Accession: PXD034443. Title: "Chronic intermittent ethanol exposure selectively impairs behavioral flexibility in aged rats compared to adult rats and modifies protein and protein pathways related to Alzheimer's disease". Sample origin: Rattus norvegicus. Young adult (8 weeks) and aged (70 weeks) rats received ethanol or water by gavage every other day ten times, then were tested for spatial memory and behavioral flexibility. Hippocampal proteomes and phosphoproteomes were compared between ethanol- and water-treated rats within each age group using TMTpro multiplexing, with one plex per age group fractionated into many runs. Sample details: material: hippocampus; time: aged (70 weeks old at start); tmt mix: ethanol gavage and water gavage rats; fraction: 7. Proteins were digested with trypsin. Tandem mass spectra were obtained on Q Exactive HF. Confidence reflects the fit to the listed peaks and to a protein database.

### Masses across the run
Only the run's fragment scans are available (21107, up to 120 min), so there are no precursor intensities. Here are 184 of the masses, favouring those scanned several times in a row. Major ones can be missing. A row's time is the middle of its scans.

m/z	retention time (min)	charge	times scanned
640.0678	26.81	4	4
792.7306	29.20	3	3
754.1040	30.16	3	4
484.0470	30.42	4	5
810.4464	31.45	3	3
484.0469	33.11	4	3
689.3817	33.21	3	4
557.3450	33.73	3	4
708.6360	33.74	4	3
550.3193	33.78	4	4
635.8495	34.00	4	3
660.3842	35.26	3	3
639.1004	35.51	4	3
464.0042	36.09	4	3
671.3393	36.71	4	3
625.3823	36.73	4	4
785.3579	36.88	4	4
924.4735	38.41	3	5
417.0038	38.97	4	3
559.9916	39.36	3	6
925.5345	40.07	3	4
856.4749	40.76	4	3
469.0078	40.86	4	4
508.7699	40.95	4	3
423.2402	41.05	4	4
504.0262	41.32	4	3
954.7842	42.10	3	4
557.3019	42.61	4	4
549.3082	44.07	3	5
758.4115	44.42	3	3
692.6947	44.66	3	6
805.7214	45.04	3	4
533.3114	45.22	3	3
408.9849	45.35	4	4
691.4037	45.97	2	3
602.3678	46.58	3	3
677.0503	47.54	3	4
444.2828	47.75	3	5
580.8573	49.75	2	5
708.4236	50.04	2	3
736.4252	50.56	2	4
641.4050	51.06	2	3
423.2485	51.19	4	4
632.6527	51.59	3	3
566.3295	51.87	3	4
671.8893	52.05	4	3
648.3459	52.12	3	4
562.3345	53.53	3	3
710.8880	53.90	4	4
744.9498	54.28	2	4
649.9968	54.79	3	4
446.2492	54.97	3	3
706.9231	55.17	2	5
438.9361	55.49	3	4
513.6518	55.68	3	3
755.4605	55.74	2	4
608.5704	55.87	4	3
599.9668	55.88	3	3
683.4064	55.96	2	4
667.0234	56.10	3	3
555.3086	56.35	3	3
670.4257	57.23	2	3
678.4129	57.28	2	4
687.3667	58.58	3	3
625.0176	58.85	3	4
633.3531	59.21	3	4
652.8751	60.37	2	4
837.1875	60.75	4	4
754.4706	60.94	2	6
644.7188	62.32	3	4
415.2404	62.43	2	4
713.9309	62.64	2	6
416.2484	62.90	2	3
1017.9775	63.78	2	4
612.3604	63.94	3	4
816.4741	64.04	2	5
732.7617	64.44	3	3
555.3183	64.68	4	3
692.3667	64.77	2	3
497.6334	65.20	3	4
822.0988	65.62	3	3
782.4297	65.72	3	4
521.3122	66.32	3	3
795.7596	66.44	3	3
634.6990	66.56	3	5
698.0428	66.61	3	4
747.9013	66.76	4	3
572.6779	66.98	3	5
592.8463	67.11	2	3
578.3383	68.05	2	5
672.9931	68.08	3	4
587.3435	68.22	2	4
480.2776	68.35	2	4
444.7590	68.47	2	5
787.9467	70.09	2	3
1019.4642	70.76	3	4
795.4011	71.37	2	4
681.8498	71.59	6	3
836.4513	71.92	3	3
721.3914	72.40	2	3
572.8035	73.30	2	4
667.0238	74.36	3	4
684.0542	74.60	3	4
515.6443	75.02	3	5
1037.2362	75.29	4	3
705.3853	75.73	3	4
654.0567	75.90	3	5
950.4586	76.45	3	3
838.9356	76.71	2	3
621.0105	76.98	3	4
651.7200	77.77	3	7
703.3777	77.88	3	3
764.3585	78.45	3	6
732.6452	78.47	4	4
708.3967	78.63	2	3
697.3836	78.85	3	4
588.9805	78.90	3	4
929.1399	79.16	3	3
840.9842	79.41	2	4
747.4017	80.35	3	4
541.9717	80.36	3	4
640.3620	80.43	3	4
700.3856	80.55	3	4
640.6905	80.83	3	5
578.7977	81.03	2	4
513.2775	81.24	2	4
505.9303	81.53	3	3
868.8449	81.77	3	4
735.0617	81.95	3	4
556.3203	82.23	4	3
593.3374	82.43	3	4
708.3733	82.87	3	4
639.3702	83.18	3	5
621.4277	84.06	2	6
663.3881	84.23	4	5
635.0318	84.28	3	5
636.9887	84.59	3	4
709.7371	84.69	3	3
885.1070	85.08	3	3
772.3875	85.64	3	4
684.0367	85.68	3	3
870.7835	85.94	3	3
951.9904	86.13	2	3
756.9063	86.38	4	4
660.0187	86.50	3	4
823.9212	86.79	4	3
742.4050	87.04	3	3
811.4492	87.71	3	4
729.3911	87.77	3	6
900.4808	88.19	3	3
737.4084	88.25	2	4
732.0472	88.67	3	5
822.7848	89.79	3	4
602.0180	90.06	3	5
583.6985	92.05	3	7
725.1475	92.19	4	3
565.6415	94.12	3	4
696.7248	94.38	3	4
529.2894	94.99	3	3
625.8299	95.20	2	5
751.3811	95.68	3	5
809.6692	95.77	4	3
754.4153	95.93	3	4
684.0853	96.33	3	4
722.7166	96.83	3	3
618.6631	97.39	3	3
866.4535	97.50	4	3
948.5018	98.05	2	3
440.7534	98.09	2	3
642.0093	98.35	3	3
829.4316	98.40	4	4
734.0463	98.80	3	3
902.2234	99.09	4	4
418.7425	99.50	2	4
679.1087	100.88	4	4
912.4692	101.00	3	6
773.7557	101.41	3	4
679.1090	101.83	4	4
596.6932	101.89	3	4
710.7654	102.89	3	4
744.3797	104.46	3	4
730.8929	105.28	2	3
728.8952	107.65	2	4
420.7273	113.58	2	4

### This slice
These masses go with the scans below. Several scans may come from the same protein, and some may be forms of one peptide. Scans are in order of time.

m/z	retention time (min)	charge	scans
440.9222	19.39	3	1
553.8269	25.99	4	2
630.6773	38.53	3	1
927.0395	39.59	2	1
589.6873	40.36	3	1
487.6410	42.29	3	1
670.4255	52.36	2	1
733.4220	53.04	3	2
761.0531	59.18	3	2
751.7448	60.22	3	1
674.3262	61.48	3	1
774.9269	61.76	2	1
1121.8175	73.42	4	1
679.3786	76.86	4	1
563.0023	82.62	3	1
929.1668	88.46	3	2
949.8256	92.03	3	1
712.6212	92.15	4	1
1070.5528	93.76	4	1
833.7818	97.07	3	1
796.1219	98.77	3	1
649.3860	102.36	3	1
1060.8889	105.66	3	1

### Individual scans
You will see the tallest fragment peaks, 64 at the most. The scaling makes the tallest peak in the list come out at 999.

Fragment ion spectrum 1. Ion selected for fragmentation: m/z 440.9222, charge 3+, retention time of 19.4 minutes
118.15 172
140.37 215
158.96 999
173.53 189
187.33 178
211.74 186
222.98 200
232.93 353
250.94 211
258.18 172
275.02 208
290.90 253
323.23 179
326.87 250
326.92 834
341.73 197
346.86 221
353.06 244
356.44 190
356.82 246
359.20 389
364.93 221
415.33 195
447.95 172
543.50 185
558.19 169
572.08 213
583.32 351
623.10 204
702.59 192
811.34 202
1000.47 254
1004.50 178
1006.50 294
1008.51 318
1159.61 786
Peak annotations: no assignments
Suggested sequence: unknown

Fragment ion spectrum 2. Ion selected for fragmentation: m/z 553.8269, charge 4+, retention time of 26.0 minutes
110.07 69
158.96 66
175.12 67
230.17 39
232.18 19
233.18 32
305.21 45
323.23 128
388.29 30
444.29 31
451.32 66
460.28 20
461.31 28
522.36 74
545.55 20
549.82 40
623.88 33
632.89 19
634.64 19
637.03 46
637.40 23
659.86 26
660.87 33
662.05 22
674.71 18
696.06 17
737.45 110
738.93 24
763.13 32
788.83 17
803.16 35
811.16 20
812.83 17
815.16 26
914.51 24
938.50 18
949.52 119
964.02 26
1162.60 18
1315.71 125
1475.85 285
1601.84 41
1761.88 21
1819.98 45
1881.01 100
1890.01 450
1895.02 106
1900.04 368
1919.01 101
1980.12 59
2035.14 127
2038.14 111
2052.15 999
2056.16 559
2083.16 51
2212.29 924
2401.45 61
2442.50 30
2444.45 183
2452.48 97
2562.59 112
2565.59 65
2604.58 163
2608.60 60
Peak annotations: y1 +K(+304.21) = 451.32, y2 +A = 522.36, y4 +SQ = 737.45, y6 +PD = 949.52, b1 +(+304.21)-R = 461.31, b8 = 1475.85, b6-NH3 2+ = 623.88, precursor = 2212.29, intact tag = 305.21
Suggested sequence: (+304.21)-RPGESK(+304.21)PDSQAK(+304.21)
How sure: very likely
From: Transcription elongation factor A like 5 (Tceal5, M0RDJ7)

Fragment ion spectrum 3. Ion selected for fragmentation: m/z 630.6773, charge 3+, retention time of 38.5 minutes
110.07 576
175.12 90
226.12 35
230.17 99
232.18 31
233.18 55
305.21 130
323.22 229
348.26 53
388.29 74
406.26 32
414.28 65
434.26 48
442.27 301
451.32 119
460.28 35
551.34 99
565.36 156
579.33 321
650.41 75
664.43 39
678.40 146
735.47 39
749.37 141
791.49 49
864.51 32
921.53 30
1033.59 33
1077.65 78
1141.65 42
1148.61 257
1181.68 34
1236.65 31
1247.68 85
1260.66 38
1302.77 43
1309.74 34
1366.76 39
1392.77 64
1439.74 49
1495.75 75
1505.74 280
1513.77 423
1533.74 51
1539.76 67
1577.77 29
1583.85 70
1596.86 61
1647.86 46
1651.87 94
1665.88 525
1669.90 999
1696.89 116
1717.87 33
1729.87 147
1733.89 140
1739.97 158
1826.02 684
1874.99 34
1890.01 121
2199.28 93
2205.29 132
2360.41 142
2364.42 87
Peak annotations: y1 +R = 175.12, y5 = 749.37, y6 +K(+304.21) = 1181.68, y7 +Q = 1309.74, b1 +(+304.21)-E = 434.26, b4 +M(+15.99)QK(+304.21) = 1141.65, b6 +PQ = 1366.76, y8-CH4SO = 1392.77, y8-NH3 = 1439.74, b4-CH4SO = 1077.65, b6-CH4SO = 1302.77, a1 = 406.26, precursor = 1890.01, intact tag = 305.21
Suggested sequence: (+304.21)-EM(+15.99)QK(+304.21)PQWYR
How sure: very likely
From: Serine/threonine-protein kinase mTOR (Mtor, P42346)

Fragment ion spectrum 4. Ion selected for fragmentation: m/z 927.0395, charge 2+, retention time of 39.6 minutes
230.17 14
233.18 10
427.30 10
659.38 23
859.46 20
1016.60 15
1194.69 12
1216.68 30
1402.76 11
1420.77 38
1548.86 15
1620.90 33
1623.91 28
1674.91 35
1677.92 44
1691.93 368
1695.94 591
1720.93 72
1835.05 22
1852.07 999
Peak annotations: no assignments
Suggested sequence: not identified

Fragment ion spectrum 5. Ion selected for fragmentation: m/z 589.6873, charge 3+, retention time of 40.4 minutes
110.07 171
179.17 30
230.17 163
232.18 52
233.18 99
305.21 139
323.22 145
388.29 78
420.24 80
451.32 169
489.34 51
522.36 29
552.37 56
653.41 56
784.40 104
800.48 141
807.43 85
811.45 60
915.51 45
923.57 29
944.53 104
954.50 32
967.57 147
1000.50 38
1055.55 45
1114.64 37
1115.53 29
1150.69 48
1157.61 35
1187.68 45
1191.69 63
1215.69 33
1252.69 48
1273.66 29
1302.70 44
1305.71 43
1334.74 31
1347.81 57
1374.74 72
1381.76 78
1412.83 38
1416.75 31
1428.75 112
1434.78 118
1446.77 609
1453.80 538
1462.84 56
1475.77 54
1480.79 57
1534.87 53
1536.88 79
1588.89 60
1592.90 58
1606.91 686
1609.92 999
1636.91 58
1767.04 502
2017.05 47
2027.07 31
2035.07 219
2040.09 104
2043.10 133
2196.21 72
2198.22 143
Peak annotations: y1 +K(+304.21) = 451.32, y2 +T = 552.37, y3 +T = 653.41, y4 +F = 800.48, y5 +D = 915.51, y6 +K(+304.21) = 1347.81, b1 +(+304.21)-D = 420.24, b3 +K(+304.21)D = 967.57, b4 +F = 1114.64, b5 +T = 1215.69, precursor = 1767.04, intact tag = 305.21
Suggested sequence: (+304.21)-DK(+304.21)DFTTK(+304.21)
How sure: very likely
From: Diaphanous-related formin 2 (Diaph2, A0A8I5ZUN2)

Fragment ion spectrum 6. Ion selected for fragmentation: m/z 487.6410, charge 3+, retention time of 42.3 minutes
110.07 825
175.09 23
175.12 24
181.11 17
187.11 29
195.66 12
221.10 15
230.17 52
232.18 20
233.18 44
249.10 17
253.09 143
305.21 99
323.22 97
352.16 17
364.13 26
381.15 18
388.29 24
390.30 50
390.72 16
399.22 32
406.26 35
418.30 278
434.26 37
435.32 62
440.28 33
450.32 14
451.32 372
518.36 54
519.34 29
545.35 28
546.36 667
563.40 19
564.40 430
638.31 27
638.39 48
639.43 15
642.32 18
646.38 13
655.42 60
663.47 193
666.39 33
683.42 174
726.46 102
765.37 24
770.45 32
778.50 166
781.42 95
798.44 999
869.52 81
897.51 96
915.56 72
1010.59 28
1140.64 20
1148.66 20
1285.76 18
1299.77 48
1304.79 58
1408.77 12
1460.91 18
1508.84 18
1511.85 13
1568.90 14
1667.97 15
Peak annotations: y1 +K(+304.21) = 451.32, y2 +L = 564.40, y3 +V = 663.47, y4 +D = 778.50, y5 +H = 915.56, b1 +(+304.21)-L = 418.30, b2 +Q = 546.36, b3 +H = 683.42, b4 +D = 798.44, b5 +V = 897.51, b6 +L = 1010.59, b3-NH3 = 666.39, b4-NH3 = 781.42, b4-H2O 2+ = 390.72, a1 = 390.30, a2 = 518.36, a3 = 655.42, a4 = 770.45, a5 = 869.52, precursor = 1460.91, internal-HD = 253.09, internal-HDV = 352.16, internal-QHD = 381.15, imm(H) = 110.07, intact tag = 305.21
Suggested sequence: (+304.21)-LQHDVLK(+304.21)
How sure: near certain
From: Calcium uptake protein 1, mitochondrial (Micu1, Q6P6Q9)

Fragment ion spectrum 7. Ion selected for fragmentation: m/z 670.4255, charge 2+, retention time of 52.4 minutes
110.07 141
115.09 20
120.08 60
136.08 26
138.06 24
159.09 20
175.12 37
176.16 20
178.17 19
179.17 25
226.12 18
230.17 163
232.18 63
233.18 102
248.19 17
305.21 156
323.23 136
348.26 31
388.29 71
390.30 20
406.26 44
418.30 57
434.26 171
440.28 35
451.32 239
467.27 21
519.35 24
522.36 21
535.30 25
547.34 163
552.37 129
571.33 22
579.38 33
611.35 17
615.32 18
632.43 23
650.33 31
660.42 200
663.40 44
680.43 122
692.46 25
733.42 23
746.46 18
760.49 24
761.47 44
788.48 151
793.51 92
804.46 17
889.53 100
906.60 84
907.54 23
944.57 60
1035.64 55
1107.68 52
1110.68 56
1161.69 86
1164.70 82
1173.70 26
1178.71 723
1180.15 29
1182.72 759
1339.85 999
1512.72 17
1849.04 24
Peak annotations: y1 +K(+304.21) = 451.32, y2 +A = 522.36, y3 +G = 579.38, y4 +I = 692.46, y5 +T = 793.51, y6 +L = 906.60, b1 +(+304.21)-E = 434.26, b2 +L = 547.34, b4 +TI = 761.47, b6 +GA = 889.53, a1 = 406.26, a2 = 519.35, precursor = 1339.85, intact tag = 305.21
Suggested sequence: (+304.21)-ELTIGAK(+304.21)
How sure: likely
Competing matches: (+304.21)-ELLSAAK(+304.21) [long shot]
More than one sequence is compatible with the scan.
From: Protein S100-A6 (S100a6, P05964), if the peptide is right

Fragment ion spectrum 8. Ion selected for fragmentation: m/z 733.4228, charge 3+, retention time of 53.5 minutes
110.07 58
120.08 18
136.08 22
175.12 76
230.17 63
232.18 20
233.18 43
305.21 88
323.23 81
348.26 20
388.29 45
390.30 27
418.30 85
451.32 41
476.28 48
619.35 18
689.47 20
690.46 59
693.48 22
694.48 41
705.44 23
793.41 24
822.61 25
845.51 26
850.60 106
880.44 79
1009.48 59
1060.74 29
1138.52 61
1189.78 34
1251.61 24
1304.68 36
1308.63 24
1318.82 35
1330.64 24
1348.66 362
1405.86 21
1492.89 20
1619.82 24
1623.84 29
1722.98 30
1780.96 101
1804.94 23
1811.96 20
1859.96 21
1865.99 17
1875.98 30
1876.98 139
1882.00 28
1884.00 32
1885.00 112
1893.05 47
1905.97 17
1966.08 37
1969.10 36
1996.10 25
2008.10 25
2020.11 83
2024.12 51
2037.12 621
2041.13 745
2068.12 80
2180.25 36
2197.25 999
Peak annotations: y1 +R = 175.12, y4 +TSL = 476.28, y7 +STE = 793.41, y8 +S = 880.44, y9 +E = 1009.48, y10 +E = 1138.52, y11 +L = 1251.61, y12 +P = 1348.66, y13 +K(+304.21) = 1780.96, b1 +(+304.21)-L = 418.30, b2 +K(+304.21) = 850.60, b4 +PL = 1060.74, b5 +E = 1189.78, b6 +E = 1318.82, b7 +S = 1405.86, b8 +S = 1492.89, b10 +TE = 1722.98, y12-H2O = 1330.64, b12-H2O = 1893.05, a1 = 390.30, a2 = 822.61, intact tag = 305.21
Suggested sequence: (+304.21)-LK(+304.21)PLEESSTETSLR
How sure: near certain
From: Solute carrier family 7 (Cationic amino acid transporter, y+ system), member 4 (Slc7a4, F7FP86)

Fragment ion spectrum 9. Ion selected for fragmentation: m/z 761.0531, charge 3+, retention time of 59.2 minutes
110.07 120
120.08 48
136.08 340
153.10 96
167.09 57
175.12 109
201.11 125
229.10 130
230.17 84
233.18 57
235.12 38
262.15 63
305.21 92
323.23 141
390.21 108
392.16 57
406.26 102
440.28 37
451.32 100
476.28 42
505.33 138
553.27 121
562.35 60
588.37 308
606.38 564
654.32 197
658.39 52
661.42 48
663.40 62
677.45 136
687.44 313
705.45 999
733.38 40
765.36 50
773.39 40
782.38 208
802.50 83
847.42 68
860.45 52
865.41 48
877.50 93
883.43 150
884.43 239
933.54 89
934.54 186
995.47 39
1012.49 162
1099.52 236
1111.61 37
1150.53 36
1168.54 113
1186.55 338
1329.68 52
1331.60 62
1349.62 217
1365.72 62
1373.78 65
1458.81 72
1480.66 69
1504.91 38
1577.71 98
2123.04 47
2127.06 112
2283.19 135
Peak annotations: y1 +R = 175.12, y2 +S = 262.15, y4 +GA = 390.21, y5 +Y = 553.27, y6 +T = 654.32, y7 +Q = 782.38, y8 +T = 883.43, b1 +(+304.21)-T = 406.26, b2 +V = 505.33, b3 +T = 606.38, b4 +V = 705.45, b5 +P = 802.50, b6 +M = 933.54, y7-NH3 = 765.36, y8-H2O = 865.41, y12-NH3 = 1331.60, b3-H2O = 588.37, b4-H2O = 687.44, a4 = 677.45, internal-PM-CO = 201.11, internal-PM = 229.10, internal-PMY = 392.16, imm(Y) = 136.08, intact tag = 305.21
Suggested sequence: (+304.21)-TVTVPMYSSQTQTYGASR
How sure: near certain
From: a variant or close relative of Isoform D of Potassium voltage-gated channel subfamily KQT member 2 (Kcnq2, O88943-4)

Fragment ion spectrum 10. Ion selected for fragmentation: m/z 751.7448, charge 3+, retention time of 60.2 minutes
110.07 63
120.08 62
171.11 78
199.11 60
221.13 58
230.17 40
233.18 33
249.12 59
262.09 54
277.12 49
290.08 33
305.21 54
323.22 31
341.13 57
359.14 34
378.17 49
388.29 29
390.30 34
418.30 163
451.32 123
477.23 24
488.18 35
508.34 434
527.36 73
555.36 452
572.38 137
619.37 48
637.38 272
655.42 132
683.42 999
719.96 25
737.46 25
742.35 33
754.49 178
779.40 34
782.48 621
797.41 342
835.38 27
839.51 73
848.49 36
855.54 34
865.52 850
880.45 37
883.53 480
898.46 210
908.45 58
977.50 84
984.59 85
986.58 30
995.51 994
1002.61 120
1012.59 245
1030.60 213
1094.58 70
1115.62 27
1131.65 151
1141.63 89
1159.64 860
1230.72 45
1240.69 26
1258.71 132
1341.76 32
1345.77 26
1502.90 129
Peak annotations: y1 +K(+304.21) = 451.32, y2 +G = 508.34, y3 +E = 637.38, y4 +C(+57.02) = 797.41, y5 +T = 898.46, y6 +P = 995.51, y7 +V = 1094.58, b1 +(+304.21)-L = 418.30, b2 +H = 555.36, b3 +Q = 683.42, b4 +V = 782.48, b5 +T = 883.53, b6 +F = 1030.60, b7 +E = 1159.64, b8 +V = 1258.71, y3-H2O = 619.37, y4-H2O = 779.40, y5-H2O = 880.45, y6-H2O = 977.50, b5-H2O = 865.52, b6-H2O = 1012.59, b7-H2O = 1141.63, b8-H2O = 1240.69, a1 = 390.30, a2 = 527.36, a3 = 655.42, a4 = 754.49, a5 = 855.54, a6 = 1002.61, a7 = 1131.65, a8 = 1230.72, internal-PT-CO = 171.11, internal-PT = 199.11, internal-TF-CO = 221.13, internal-TF = 249.12, internal-TC(+57.02) = 262.09, internal-FE = 277.12, internal-C(+57.02)E = 290.08, internal-PTC(+57.02)-H2O = 341.13, internal-PTC(+57.02) = 359.14, internal-TFE = 378.17, internal-VTFE = 477.23, internal-PTC(+57.02)E = 488.18, imm(H) = 110.07, imm(F) = 120.08, intact tag = 305.21
Suggested sequence: (+304.21)-LHQVTFEVPTC(+57.02)EGK(+304.21)
How sure: near certain
From: Synaptoporin (Synpr, P22831)

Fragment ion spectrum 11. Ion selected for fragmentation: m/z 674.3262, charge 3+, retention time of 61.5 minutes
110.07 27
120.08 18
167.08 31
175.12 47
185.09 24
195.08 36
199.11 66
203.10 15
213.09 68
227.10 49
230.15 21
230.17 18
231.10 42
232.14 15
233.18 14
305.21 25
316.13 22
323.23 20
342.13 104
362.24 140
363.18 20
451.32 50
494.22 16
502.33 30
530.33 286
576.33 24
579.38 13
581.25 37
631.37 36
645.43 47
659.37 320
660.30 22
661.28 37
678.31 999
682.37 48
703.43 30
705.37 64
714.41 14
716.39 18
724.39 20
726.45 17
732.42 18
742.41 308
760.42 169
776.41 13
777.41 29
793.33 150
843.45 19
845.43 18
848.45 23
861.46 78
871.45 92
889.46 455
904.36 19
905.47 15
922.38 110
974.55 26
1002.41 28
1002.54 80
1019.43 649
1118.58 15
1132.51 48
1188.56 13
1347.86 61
Peak annotations: y1 +R = 175.12, y2 +G = 232.14, y3 +M = 363.18, y4 +M = 494.22, y5 +S = 581.25, y6 +P = 678.31, y7 +D = 793.33, y8 +E = 922.38, y9 +P = 1019.43, y10 +L = 1132.51, b1 +(+304.21)-G = 362.24, b3 +PA = 530.33, b4 +E = 659.37, b5 +T = 760.42, b6 +E = 889.46, b7 +L = 1002.54, y6-H2O = 660.30, y6-NH3 = 661.28, y8-H2O = 904.36, y9-NH3 = 1002.41, b5-H2O = 742.41, b6-H2O = 871.45, a3 = 502.33, a4 = 631.37, a5 = 732.42, a6 = 861.46, a7 = 974.55, internal-PS-H2O = 167.08, internal-PS = 185.09, internal-PE-CO = 199.11, internal-ET-CO = 203.10, internal-DP = 213.09, internal-PE = 227.10, internal-ET = 231.10, internal-PSM = 316.13, internal-PED = 342.13, intact tag = 305.21
Suggested sequence: (+304.21)-GPAETELPEDPSMMGR
How sure: near certain
From: Isoform D of Potassium voltage-gated channel subfamily KQT member 2 (Kcnq2, O88943-4) (or a close relative)

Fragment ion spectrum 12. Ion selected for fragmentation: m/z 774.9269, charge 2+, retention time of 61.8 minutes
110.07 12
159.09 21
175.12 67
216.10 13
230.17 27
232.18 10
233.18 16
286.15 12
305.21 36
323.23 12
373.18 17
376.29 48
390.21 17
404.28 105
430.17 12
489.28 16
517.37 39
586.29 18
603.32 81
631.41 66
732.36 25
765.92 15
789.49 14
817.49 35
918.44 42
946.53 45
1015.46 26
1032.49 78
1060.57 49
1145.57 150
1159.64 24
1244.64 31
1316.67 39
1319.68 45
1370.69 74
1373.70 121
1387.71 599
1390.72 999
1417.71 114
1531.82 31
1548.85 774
Peak annotations: y1 +R = 175.12, y3 +SQ = 390.21, y4 +V = 489.28, y5 +N = 603.32, y6 +E = 732.36, y7 +W = 918.44, y8 +N = 1032.49, y9 +I = 1145.57, b1 +(+304.21)-V = 404.28, b2 +I = 517.37, b3 +N = 631.41, b4 +W = 817.49, b5 +E = 946.53, b6 +N = 1060.57, b7 +V = 1159.64, y2-NH3 = 286.15, y3-NH3 = 373.18, y5-NH3 = 586.29, y8-NH3 = 1015.46, a1 = 376.29, a4 = 789.49, precursor-H2O 2+ = 765.92, precursor = 1548.85, internal-NWE = 430.17, imm(W) = 159.09, intact tag = 305.21
Suggested sequence: (+304.21)-VINWENVSQR
How sure: near certain
From: Superoxide dismutase [Mn], mitochondrial (Sod2, P07895)

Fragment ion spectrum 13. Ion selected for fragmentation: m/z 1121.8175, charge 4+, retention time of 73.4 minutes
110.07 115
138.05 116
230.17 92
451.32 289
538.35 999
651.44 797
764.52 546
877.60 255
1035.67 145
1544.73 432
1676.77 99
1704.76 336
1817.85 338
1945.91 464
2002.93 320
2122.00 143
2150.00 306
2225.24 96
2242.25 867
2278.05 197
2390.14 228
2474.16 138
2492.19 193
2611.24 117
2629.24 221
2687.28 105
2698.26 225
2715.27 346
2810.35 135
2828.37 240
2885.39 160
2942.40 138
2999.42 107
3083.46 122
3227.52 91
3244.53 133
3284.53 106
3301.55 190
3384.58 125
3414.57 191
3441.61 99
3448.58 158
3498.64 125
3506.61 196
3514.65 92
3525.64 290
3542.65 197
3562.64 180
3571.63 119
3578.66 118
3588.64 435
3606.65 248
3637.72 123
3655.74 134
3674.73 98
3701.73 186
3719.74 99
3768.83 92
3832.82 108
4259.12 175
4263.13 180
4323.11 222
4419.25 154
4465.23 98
Peak annotations: y1 +K(+304.21) = 451.32, y2 +S = 538.35, y3 +I = 651.44, y4 +L = 764.52, y5 +L = 877.60, y7 +GT = 1035.67, b7 = 1544.73, b8 +C(+57.02) = 1704.76, b9 +L = 1817.85, b10 +Q = 1945.91, b11 +G = 2002.93, b12 +F = 2150.00, b13 +Q = 2278.05, b15 +LT = 2492.19, b16 +H = 2629.24, b27 = 3506.61, b15-H2O = 2474.16, b16-H2O = 2611.24, b17-H2O = 2698.26, b22-H2O = 3083.46, b24-H2O = 3227.52, b25-H2O = 3284.53, a8 = 1676.77, a12 = 2122.00, imm(H) = 110.07
Suggested sequence: (+304.21)-K(+304.21)EC(+57.02)ENC(+57.02)DC(+57.02)LQGFQLTHSLGGGTGSGM(+15.99)GTLLISK(+304.21)
How sure: near certain
From: Tubulin beta-3 chain (Tubb3, Q4QRB4)

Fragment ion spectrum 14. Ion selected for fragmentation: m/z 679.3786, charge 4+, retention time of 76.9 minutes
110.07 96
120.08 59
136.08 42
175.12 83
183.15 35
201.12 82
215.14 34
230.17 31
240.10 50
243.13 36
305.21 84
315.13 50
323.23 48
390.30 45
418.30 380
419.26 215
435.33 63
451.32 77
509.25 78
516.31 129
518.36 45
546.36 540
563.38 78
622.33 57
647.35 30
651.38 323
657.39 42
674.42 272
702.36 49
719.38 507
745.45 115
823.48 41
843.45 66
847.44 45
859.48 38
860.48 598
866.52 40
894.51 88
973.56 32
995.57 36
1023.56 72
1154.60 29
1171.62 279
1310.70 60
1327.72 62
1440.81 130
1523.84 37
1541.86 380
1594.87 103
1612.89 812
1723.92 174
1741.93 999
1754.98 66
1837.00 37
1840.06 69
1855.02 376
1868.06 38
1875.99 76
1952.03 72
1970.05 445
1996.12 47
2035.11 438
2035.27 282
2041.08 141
Peak annotations: y1 +R = 175.12, y4 +GNY = 509.25, y5 +L = 622.33, y6 +P = 719.38, y7 +Q = 847.44, y10 +PNL = 1171.62, y11 +R = 1327.72, y12 +L = 1440.81, y13 +T = 1541.86, y14 +A = 1612.89, y15 +E = 1741.93, y16 +I = 1855.02, y17 +D = 1970.05, y18 +A = 2041.08, b1 +(+304.21)-L = 418.30, b2 +Q = 546.36, b3 +Q = 674.42, b4 +A = 745.45, b5 +D = 860.48, b6 +I = 973.56, b13 = 1754.98, b14 +L = 1868.06, b15 +Q = 1996.12, y6-NH3 = 702.36, y10-NH3 = 1154.60, y11-NH3 = 1310.70, y13-H2O = 1523.84, y14-H2O = 1594.87, y15-H2O = 1723.92, y16-H2O = 1837.00, y17-H2O = 1952.03, b3-NH3 = 657.39, b5-NH3 = 843.45, a1 = 390.30, a2 = 518.36, a14 = 1840.06, internal-TL = 215.14, internal-IE = 243.13, internal-QAD = 315.13, imm(Y) = 136.08, intact tag = 305.21
Suggested sequence: (+304.21)-LQQADIEATLRPNLQPLGNYR
How sure: near certain
From: PNMA family member 8B (Pnma8b, D3ZQN3)

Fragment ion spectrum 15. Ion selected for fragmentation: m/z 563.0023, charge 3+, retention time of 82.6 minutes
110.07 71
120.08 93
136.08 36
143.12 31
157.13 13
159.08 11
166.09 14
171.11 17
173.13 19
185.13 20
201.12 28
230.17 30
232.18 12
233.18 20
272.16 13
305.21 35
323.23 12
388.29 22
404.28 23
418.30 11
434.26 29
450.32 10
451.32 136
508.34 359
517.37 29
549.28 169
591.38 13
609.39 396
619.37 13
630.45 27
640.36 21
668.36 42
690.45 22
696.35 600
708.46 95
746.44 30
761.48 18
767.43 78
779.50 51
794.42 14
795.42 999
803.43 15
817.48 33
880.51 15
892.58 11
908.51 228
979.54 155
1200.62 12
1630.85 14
Peak annotations: y1 +K(+304.21) = 451.32, y2 +G = 508.34, y3 +T = 609.39, y4 +V = 708.46, y5 +A = 779.50, y6 +L = 892.58, b1 +(+304.21)-E = 434.26, b2 +D = 549.28, b3 +F = 696.35, b4 +V = 795.42, b5 +L = 908.51, b6 +A = 979.54, y3-H2O = 591.38, y4-H2O = 690.45, y5-H2O = 761.48, a3 = 668.36, a4 = 767.43, a5 = 880.51, internal-AV-CO = 143.12, internal-LA-CO = 157.13, internal-TG = 159.08, internal-AV = 171.11, internal-VT-CO = 173.13, internal-LA = 185.13, internal-VT = 201.12, internal-AVT = 272.16, imm(F) = 120.08, intact tag = 305.21
Suggested sequence: (+304.21)-EDFVLAVTGK(+304.21)
How sure: near certain
From: Nuclear factor 1 (Nfic, A0A8I5Y8C6)

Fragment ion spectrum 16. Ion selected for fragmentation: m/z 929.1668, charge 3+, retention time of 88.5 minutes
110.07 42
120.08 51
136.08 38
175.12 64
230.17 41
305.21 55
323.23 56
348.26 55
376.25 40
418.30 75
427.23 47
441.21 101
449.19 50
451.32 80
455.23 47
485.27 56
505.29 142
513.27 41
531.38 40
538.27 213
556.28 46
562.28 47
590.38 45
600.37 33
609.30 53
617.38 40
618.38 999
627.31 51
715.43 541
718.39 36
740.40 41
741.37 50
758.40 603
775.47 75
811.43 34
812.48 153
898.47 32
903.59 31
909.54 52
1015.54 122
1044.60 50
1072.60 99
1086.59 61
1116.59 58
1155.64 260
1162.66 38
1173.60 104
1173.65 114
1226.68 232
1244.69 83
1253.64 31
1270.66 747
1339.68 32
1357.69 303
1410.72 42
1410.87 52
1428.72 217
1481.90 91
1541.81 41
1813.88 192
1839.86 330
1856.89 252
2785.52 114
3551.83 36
Peak annotations: y1 +R = 175.12, y3 +NC(+57.02) = 449.19, y4 +I = 562.28, y6 +PV = 758.40, y9 +SGI = 1015.54, y10 +T = 1116.59, y11 +G = 1173.60, y12 +P = 1270.66, y13 +S = 1357.69, y14 +A = 1428.72, y15 +I = 1541.81, b1 +(+304.21)-A = 376.25, b2 +E = 505.29, b3 +L = 618.38, b4 +P = 715.43, b5 +P = 812.48, b6 +P = 909.54, b7 +Y = 1072.60, b8 +T = 1173.65, b9 +A = 1244.69, y6-NH3 = 741.37, y12-NH3 = 1253.64, y12-NH3 2+ = 627.31, y13-H2O = 1339.68, y14-H2O = 1410.72, b3-H2O = 600.37, b8-H2O = 1155.64, b9-H2O = 1226.68, a1 = 348.26, a3 = 590.38, a7 = 1044.60, internal-PPPY = 455.23, internal-PGTSGI = 513.27, internal-PPPYT = 556.28, imm(Y) = 136.08, intact tag = 305.21
Suggested sequence: (+304.21)-AELPPPYTAIASPGTSGIPVINC(+57.02)R
How sure: near certain
From: Type 2 phosphatidylinositol 4,5-bisphosphate 4-phosphatase (Pip4p2, Q4V888)

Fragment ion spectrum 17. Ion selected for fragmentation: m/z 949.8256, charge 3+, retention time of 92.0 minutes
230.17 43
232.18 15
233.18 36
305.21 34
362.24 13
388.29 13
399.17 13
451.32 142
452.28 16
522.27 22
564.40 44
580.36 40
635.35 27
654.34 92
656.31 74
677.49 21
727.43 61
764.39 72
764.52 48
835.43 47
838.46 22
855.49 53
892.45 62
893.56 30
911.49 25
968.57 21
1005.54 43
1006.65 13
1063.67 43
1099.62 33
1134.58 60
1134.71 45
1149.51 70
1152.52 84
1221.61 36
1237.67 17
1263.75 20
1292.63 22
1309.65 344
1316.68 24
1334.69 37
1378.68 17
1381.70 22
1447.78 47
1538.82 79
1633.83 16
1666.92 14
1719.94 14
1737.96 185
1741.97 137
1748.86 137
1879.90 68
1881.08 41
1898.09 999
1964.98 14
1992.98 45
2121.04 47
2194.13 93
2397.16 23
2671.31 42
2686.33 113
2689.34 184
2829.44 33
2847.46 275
Peak annotations: y1 +K(+304.21) = 451.32, y2 +E = 580.36, y3 +F = 727.43, y4 +Q = 855.49, y5 +I = 968.57, y6 +M = 1099.62, y10 = 1538.82, y15 = 2194.13, b1 +(+304.21)-F = 452.28, b3 +SD = 654.34, b5 +TR = 911.49, b8 +PWD = 1309.65, b11 +PLN = 1633.83, b12 +D = 1748.86, b13 +M = 1879.90, b14 +I = 1992.98, b15 +Q = 2121.04, b17 +FE = 2397.16, y4-NH3 = 838.46, b8-NH3 = 1292.63, a14 = 1964.98, precursor = 2847.46, internal-PWD = 399.17, intact tag = 305.21
Suggested sequence: (+304.21)-FSDTRPWDPLNDMIQFEK(+304.21)
How sure: near certain
From: Oxysterol-binding protein (Osbpl8, A0A0G2JXN8)

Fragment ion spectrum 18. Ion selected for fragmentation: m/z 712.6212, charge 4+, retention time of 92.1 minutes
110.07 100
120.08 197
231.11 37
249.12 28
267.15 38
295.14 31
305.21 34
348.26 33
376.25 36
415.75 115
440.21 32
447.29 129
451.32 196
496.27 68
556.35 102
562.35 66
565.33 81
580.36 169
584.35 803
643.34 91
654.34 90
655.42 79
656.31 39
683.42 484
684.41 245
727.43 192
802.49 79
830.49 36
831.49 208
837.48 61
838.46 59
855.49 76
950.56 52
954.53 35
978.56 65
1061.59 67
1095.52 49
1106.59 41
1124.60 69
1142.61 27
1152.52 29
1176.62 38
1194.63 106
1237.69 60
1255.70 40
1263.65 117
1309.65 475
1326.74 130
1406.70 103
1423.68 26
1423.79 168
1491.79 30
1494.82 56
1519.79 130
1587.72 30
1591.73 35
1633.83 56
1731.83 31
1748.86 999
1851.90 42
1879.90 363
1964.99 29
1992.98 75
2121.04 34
Same neutral mass as scan 17, in a different charge state and at about the same time. Recurring here: that scan's b12, b13, b14, b15, y1, y2, y3 and y4.
Peak annotations: y1 +K(+304.21) = 451.32, y2 +E = 580.36, y3 +F = 727.43, y4 +Q = 855.49, b3 +(+304.21)-FSD = 654.34, b7 = 1194.63, b8 +D = 1309.65, b9 +P = 1406.70, b10 +L = 1519.79, b11 +N = 1633.83, b12 +D = 1748.86, b13 +M = 1879.90, b14 +I = 1992.98, b15 +Q = 2121.04, y2-H2O = 562.35, y4-H2O = 837.48, y4-NH3 = 838.46, y5-H2O = 950.56, b7-H2O = 1176.62, b12-NH3 = 1731.83, a10 = 1491.79, a13 = 1851.90, a14 = 1964.99, internal-DPLN = 440.21, imm(F) = 120.08, intact tag = 305.21
Suggested sequence: (+304.21)-FSDTRPWDPLNDMIQFEK(+304.21)
How sure: near certain
From: Oxysterol-binding protein (Osbpl8, A0A0G2JXN8)

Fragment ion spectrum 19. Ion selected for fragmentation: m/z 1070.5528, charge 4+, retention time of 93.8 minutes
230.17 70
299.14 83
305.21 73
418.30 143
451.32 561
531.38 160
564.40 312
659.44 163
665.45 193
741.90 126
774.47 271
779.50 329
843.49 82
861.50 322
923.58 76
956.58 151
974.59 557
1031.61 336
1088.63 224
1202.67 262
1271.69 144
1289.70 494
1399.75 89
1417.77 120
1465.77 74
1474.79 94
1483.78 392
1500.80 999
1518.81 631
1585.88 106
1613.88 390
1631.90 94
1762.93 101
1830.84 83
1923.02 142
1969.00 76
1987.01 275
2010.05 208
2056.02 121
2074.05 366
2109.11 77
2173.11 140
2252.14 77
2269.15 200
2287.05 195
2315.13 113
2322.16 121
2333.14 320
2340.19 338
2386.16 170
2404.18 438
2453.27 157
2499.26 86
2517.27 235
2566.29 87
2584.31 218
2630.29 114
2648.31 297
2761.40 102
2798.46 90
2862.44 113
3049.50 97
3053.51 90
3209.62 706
Peak annotations: y1 +K(+304.21) = 451.32, y2 +L = 564.40, y3 +T = 665.45, y4 +N = 779.50, y14 = 1987.01, y15 +S = 2074.05, y16 +V = 2173.11, y17 +C(+57.02) = 2333.14, y18 +A = 2404.18, y19 +I = 2517.27, y20 +M = 2648.31, y21 +I = 2761.40, y22 +T = 2862.44, b1 +(+304.21)-L = 418.30, b2 +L = 531.38, b3 +Q = 659.44, b4 +D = 774.47, b5 +S = 861.50, b6 +L = 974.59, b7 +G = 1031.61, b8 +G = 1088.63, b9 +N = 1202.67, b10 +S = 1289.70, b11 +Q = 1417.77, b12 +T = 1518.81, b13 +I = 1631.90, b14 +M = 1762.93, y14-CH4SO = 1923.02, y14-H2O = 1969.00, y15-CH4SO = 2010.05, y15-H2O = 2056.02, y16-CH4SO = 2109.11, y17-CH4SO = 2269.15, y17-H2O = 2315.13, y18-CH4SO = 2340.19, y18-H2O = 2386.16, y19-CH4SO = 2453.27, y19-H2O = 2499.26, y20-CH4SO = 2584.31, y20-H2O = 2630.29, y22-CH4SO = 2798.46, b5-H2O = 843.49, b6-H2O = 956.58, b10-H2O = 1271.69, b11-H2O = 1399.75, b12-H2O = 1500.80, b13-H2O = 1613.88, intact tag = 305.21
Suggested sequence: (+304.21)-LLQDSLGGNSQTIMIAC(+57.02)VSPSDRDFM(+15.99)ETLNTLK(+304.21)
How sure: near certain
From: Kinesin-like protein KIF21A (Kif21a, D3ZCG2)

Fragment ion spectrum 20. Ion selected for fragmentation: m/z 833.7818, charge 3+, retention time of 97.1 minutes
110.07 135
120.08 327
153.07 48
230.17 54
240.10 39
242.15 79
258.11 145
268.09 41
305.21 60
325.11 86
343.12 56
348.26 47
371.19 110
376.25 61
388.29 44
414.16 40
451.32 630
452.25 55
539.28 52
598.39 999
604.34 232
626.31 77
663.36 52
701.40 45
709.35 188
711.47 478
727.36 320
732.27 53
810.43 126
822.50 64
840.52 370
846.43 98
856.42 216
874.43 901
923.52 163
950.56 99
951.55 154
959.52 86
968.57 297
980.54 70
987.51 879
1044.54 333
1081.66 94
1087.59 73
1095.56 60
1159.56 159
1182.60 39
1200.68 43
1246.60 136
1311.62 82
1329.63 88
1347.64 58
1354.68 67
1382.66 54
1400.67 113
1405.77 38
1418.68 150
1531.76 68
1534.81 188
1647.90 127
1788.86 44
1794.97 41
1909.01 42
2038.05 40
Peak annotations: y1 +K(+304.21) = 451.32, y2 +F = 598.39, y3 +L = 711.47, y4 +E = 840.52, y5 +Q = 968.57, y6 +I = 1081.66, b1 +(+304.21)-M(+15.99) = 452.25, b2 +S = 539.28, b3 +S = 626.31, b4 +T = 727.36, b5 +F = 874.43, b6 +I = 987.51, b7 +G = 1044.54, b8 +N(+0.98) = 1159.56, b9 +S = 1246.60, b10 +T = 1347.64, b11 +A = 1418.68, b12 +I = 1531.76, b14 +QE = 1788.86, y4-H2O = 822.50, y5-H2O = 950.56, y5-NH3 = 951.55, b4-CH4SO = 663.36, b4-H2O = 709.35, b5-CH4SO = 810.43, b5-H2O = 856.42, b6-CH4SO = 923.52, b7-CH4SO = 980.54, b8-CH4SO = 1095.56, b9-CH4SO = 1182.60, b10-H2O = 1329.63, b11-CH4SO = 1354.68, b11-H2O = 1400.67, a5 = 846.43, a6 = 959.52, internal-QE-H2O = 240.10, internal-IQ = 242.15, internal-QE = 258.11, internal-IQE = 371.19, imm(F) = 120.08, intact tag = 305.21
Suggested sequence: (+304.21)-M(+15.99)SSTFIGN(+0.98)STAIQELFK(+304.21)
How sure: near certain
From: Tubulin beta-3 chain (Tubb3, Q4QRB4)

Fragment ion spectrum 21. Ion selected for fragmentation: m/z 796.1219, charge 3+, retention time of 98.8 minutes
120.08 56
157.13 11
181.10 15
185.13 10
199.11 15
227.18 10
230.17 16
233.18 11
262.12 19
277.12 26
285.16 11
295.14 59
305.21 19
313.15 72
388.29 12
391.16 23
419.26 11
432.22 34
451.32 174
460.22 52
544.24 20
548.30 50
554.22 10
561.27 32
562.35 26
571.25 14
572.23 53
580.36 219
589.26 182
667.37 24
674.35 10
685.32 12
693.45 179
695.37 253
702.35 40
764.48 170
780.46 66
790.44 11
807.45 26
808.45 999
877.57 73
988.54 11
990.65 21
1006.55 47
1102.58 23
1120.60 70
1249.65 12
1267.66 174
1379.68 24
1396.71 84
Peak annotations: y1 +K(+304.21) = 451.32, y2 +E = 580.36, y3 +L = 693.45, y4 +A = 764.48, y5 +L = 877.57, y6 +I = 990.65, b1 +(+304.21)-N = 419.26, b2 +E = 548.30, b3 +F = 695.37, b4 +I = 808.45, b6 +PT = 1006.55, b7 +N = 1120.60, b8 +F = 1267.66, b9 +E = 1396.71, y2-H2O = 562.35, b6-H2O = 988.54, b7-H2O = 1102.58, b8-H2O = 1249.65, b9-NH3 = 1379.68, a3 = 667.37, a4 = 780.46, precursor-NH3 3+ = 790.44, internal-LA-CO = 157.13, internal-PT-H2O = 181.10, internal-LA = 185.13, internal-PT = 199.11, internal-IL = 227.18, internal-NF = 262.12, internal-EF = 277.12, internal-PTN-H2O = 295.14, internal-PTN = 313.15, internal-NFE = 391.16, internal-PTNF = 460.22, internal-PTNFE = 589.26, internal-PTNFEI = 702.35, imm(F) = 120.08, intact tag = 305.21
Suggested sequence: (+304.21)-NEFIPTNFEILALEK(+304.21)
How sure: near certain
From: Insulin-degrading enzyme (Ide, P35559)

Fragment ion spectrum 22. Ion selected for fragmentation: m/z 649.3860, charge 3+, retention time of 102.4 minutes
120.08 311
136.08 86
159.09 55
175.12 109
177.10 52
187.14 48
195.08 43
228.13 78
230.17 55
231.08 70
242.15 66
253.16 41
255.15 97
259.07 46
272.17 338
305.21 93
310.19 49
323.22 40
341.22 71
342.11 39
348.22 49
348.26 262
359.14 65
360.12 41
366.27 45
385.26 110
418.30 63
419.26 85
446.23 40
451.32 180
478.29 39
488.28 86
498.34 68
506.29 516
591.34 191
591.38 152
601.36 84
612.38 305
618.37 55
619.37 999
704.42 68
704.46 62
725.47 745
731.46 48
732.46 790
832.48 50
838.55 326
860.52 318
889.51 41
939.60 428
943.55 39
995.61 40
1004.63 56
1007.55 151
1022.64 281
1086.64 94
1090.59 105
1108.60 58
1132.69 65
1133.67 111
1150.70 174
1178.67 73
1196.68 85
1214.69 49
Peak annotations: y1 +R = 175.12, y2 +P = 272.17, y3 +L = 385.26, y4 +L = 498.34, y5 +N = 612.38, y6 +L = 725.47, y7 +I = 838.55, y8 +T = 939.60, y9 +M(+15.99) = 1086.64, y10 +Q = 1214.69, b1 +(+304.21)-N = 419.26, b2 +S = 506.29, b3 +L = 619.37, b4 +I = 732.46, b5 +Q = 860.52, b6 +M(+15.99) = 1007.55, b7 +T = 1108.60, y2-NH3 = 255.15, y9-CH4SO = 1022.64, y10-CH4SO = 1150.70, y10-H2O = 1196.68, b2-H2O = 488.28, b3-H2O = 601.36, b6-CH4SO = 943.55, b7-H2O = 1090.59, a2 = 478.29, a3 = 591.38, a4 = 704.46, internal-LN = 228.13, internal-IQ = 242.15, internal-ILN = 341.22, intact tag = 305.21
Suggested sequence: (+304.21)-NSLIQM(+15.99)TILNLLPR
How sure: near certain
From: Serine/threonine-protein kinase mTOR (Mtor, P42346)

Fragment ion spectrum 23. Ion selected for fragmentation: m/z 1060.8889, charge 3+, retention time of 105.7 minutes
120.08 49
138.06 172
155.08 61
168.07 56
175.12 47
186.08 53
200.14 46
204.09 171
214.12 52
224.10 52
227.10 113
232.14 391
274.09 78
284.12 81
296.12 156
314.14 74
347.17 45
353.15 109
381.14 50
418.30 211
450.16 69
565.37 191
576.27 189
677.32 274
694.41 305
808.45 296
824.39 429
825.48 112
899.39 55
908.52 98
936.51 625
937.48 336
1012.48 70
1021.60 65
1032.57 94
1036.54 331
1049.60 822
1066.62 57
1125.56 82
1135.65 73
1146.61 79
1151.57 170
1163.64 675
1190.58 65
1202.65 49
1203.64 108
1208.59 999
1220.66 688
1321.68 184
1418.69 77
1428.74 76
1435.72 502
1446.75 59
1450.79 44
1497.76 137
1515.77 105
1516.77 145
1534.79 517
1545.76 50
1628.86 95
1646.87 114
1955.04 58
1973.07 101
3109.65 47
Peak annotations: y1 +R = 175.12, y2 +G = 232.14, y3 +D = 347.17, y6 +GTA = 576.27, y7 +T = 677.32, y8 +F = 824.39, y9 +L = 937.48, y10 +V = 1036.54, y11 +D = 1151.57, y12 +G = 1208.59, y13 +I = 1321.68, y14 +N = 1435.72, y15 +V = 1534.79, b1 +(+304.21)-L = 418.30, b2 +F = 565.37, b3 +E = 694.41, b4 +N = 808.45, b5 +Q = 936.51, b6 +L = 1049.60, b7 +N = 1163.64, b8 +G = 1220.66, b10 +PE = 1446.75, b12 +SI = 1646.87, b15 +VNI = 1973.07, y12-H2O = 1190.58, y14-NH3 = 1418.69, b6-NH3 = 1032.57, b7-NH3 = 1146.61, b8-H2O = 1202.65, b8-NH3 = 1203.64, b10-H2O = 1428.74, b11-H2O = 1515.77, b11-NH3 = 1516.77, b12-H2O = 1628.86, b15-H2O = 1955.04, a5 = 908.52, a6 = 1021.60, a7 = 1135.65, internal-GP = 155.08, internal-VN = 214.12, internal-PE = 227.10, internal-GPE = 284.12, internal-PES-H2O = 296.12, internal-PES = 314.14, imm(F) = 120.08
Suggested sequence: (+304.21)-LFENQLNGPESIVNIGDVLFTGTADGR
How sure: near certain
From: Adipocyte plasma membrane-associated protein (Apmap, Q7TP48)

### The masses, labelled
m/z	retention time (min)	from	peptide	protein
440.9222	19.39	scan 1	unknown	-
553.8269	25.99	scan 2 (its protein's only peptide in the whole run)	(+304.21)-RPGESK(+304.21)PDSQAK(+304.21)	Tceal5 (rests on one peptide)
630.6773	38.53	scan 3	(+304.21)-EM(+15.99)QK(+304.21)PQWYR	Mtor
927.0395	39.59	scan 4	unknown	-
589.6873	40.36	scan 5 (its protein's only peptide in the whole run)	(+304.21)-DK(+304.21)DFTTK(+304.21)	Diaph2 (rests on one peptide)
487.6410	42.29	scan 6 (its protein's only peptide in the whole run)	(+304.21)-LQHDVLK(+304.21)	Micu1 (rests on one peptide)
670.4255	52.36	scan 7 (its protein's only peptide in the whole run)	(+304.21)-ELTIGAK(+304.21) (uncertain)	S100a6, if the peptide is right (rests on one peptide)
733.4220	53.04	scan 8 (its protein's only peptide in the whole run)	(+304.21)-LK(+304.21)PLEESSTETSLR	Slc7a4 (rests on one peptide)
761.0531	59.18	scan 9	(+304.21)-TVTVPMYSSQTQTYGASR	a variant or close relative of Kcnq2
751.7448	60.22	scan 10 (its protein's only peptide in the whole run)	(+304.21)-LHQVTFEVPTC(+57.02)EGK(+304.21)	Synpr (rests on one peptide)
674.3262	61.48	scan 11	(+304.21)-GPAETELPEDPSMMGR	Kcnq2 (or a close relative)
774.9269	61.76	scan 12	(+304.21)-VINWENVSQR	Sod2
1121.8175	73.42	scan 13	(+304.21)-K(+304.21)EC(+57.02)ENC(+57.02)DC(+57.02)LQGFQLTHSLGGGTGSGM(+15.99)GTLLISK(+304.21)	Tubb3
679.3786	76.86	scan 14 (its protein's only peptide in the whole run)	(+304.21)-LQQADIEATLRPNLQPLGNYR	Pnma8b (rests on one peptide)
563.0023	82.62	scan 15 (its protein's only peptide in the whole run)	(+304.21)-EDFVLAVTGK(+304.21)	Nfic (rests on one peptide)
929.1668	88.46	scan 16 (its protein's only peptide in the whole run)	(+304.21)-AELPPPYTAIASPGTSGIPVINC(+57.02)R	Pip4p2 (rests on one peptide)
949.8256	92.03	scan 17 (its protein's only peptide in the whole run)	(+304.21)-FSDTRPWDPLNDMIQFEK(+304.21)	Osbpl8 (rests on one peptide)
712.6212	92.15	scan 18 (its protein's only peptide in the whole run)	(+304.21)-FSDTRPWDPLNDMIQFEK(+304.21)	Osbpl8 (rests on one peptide)
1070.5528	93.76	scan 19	(+304.21)-LLQDSLGGNSQTIMIAC(+57.02)VSPSDRDFM(+15.99)ETLNTLK(+304.21)	Kif21a
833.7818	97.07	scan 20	(+304.21)-M(+15.99)SSTFIGN(+0.98)STAIQELFK(+304.21)	Tubb3
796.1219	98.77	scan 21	(+304.21)-NEFIPTNFEILALEK(+304.21)	Ide
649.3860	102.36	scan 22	(+304.21)-NSLIQM(+15.99)TILNLLPR	Mtor
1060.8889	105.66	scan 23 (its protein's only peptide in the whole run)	(+304.21)-LFENQLNGPESIVNIGDVLFTGTADGR	Apmap (rests on one peptide)

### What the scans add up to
- Scans 3 and 22: 2 peptides of Serine/threonine-protein kinase mTOR (Mtor, P42346). These scans cover residues 227-235 and 385-398 of its 2549 residues.
- Scans 9 and 11: 2 peptides of Isoform D of Potassium voltage-gated channel subfamily KQT member 2 (Kcnq2, O88943-4) or of its close relatives.
- Scans 13 and 20: 2 peptides of Tubulin beta-3 chain (Tubb3, Q4QRB4). These scans cover residues 122-154 and 363-379 of its 450 residues.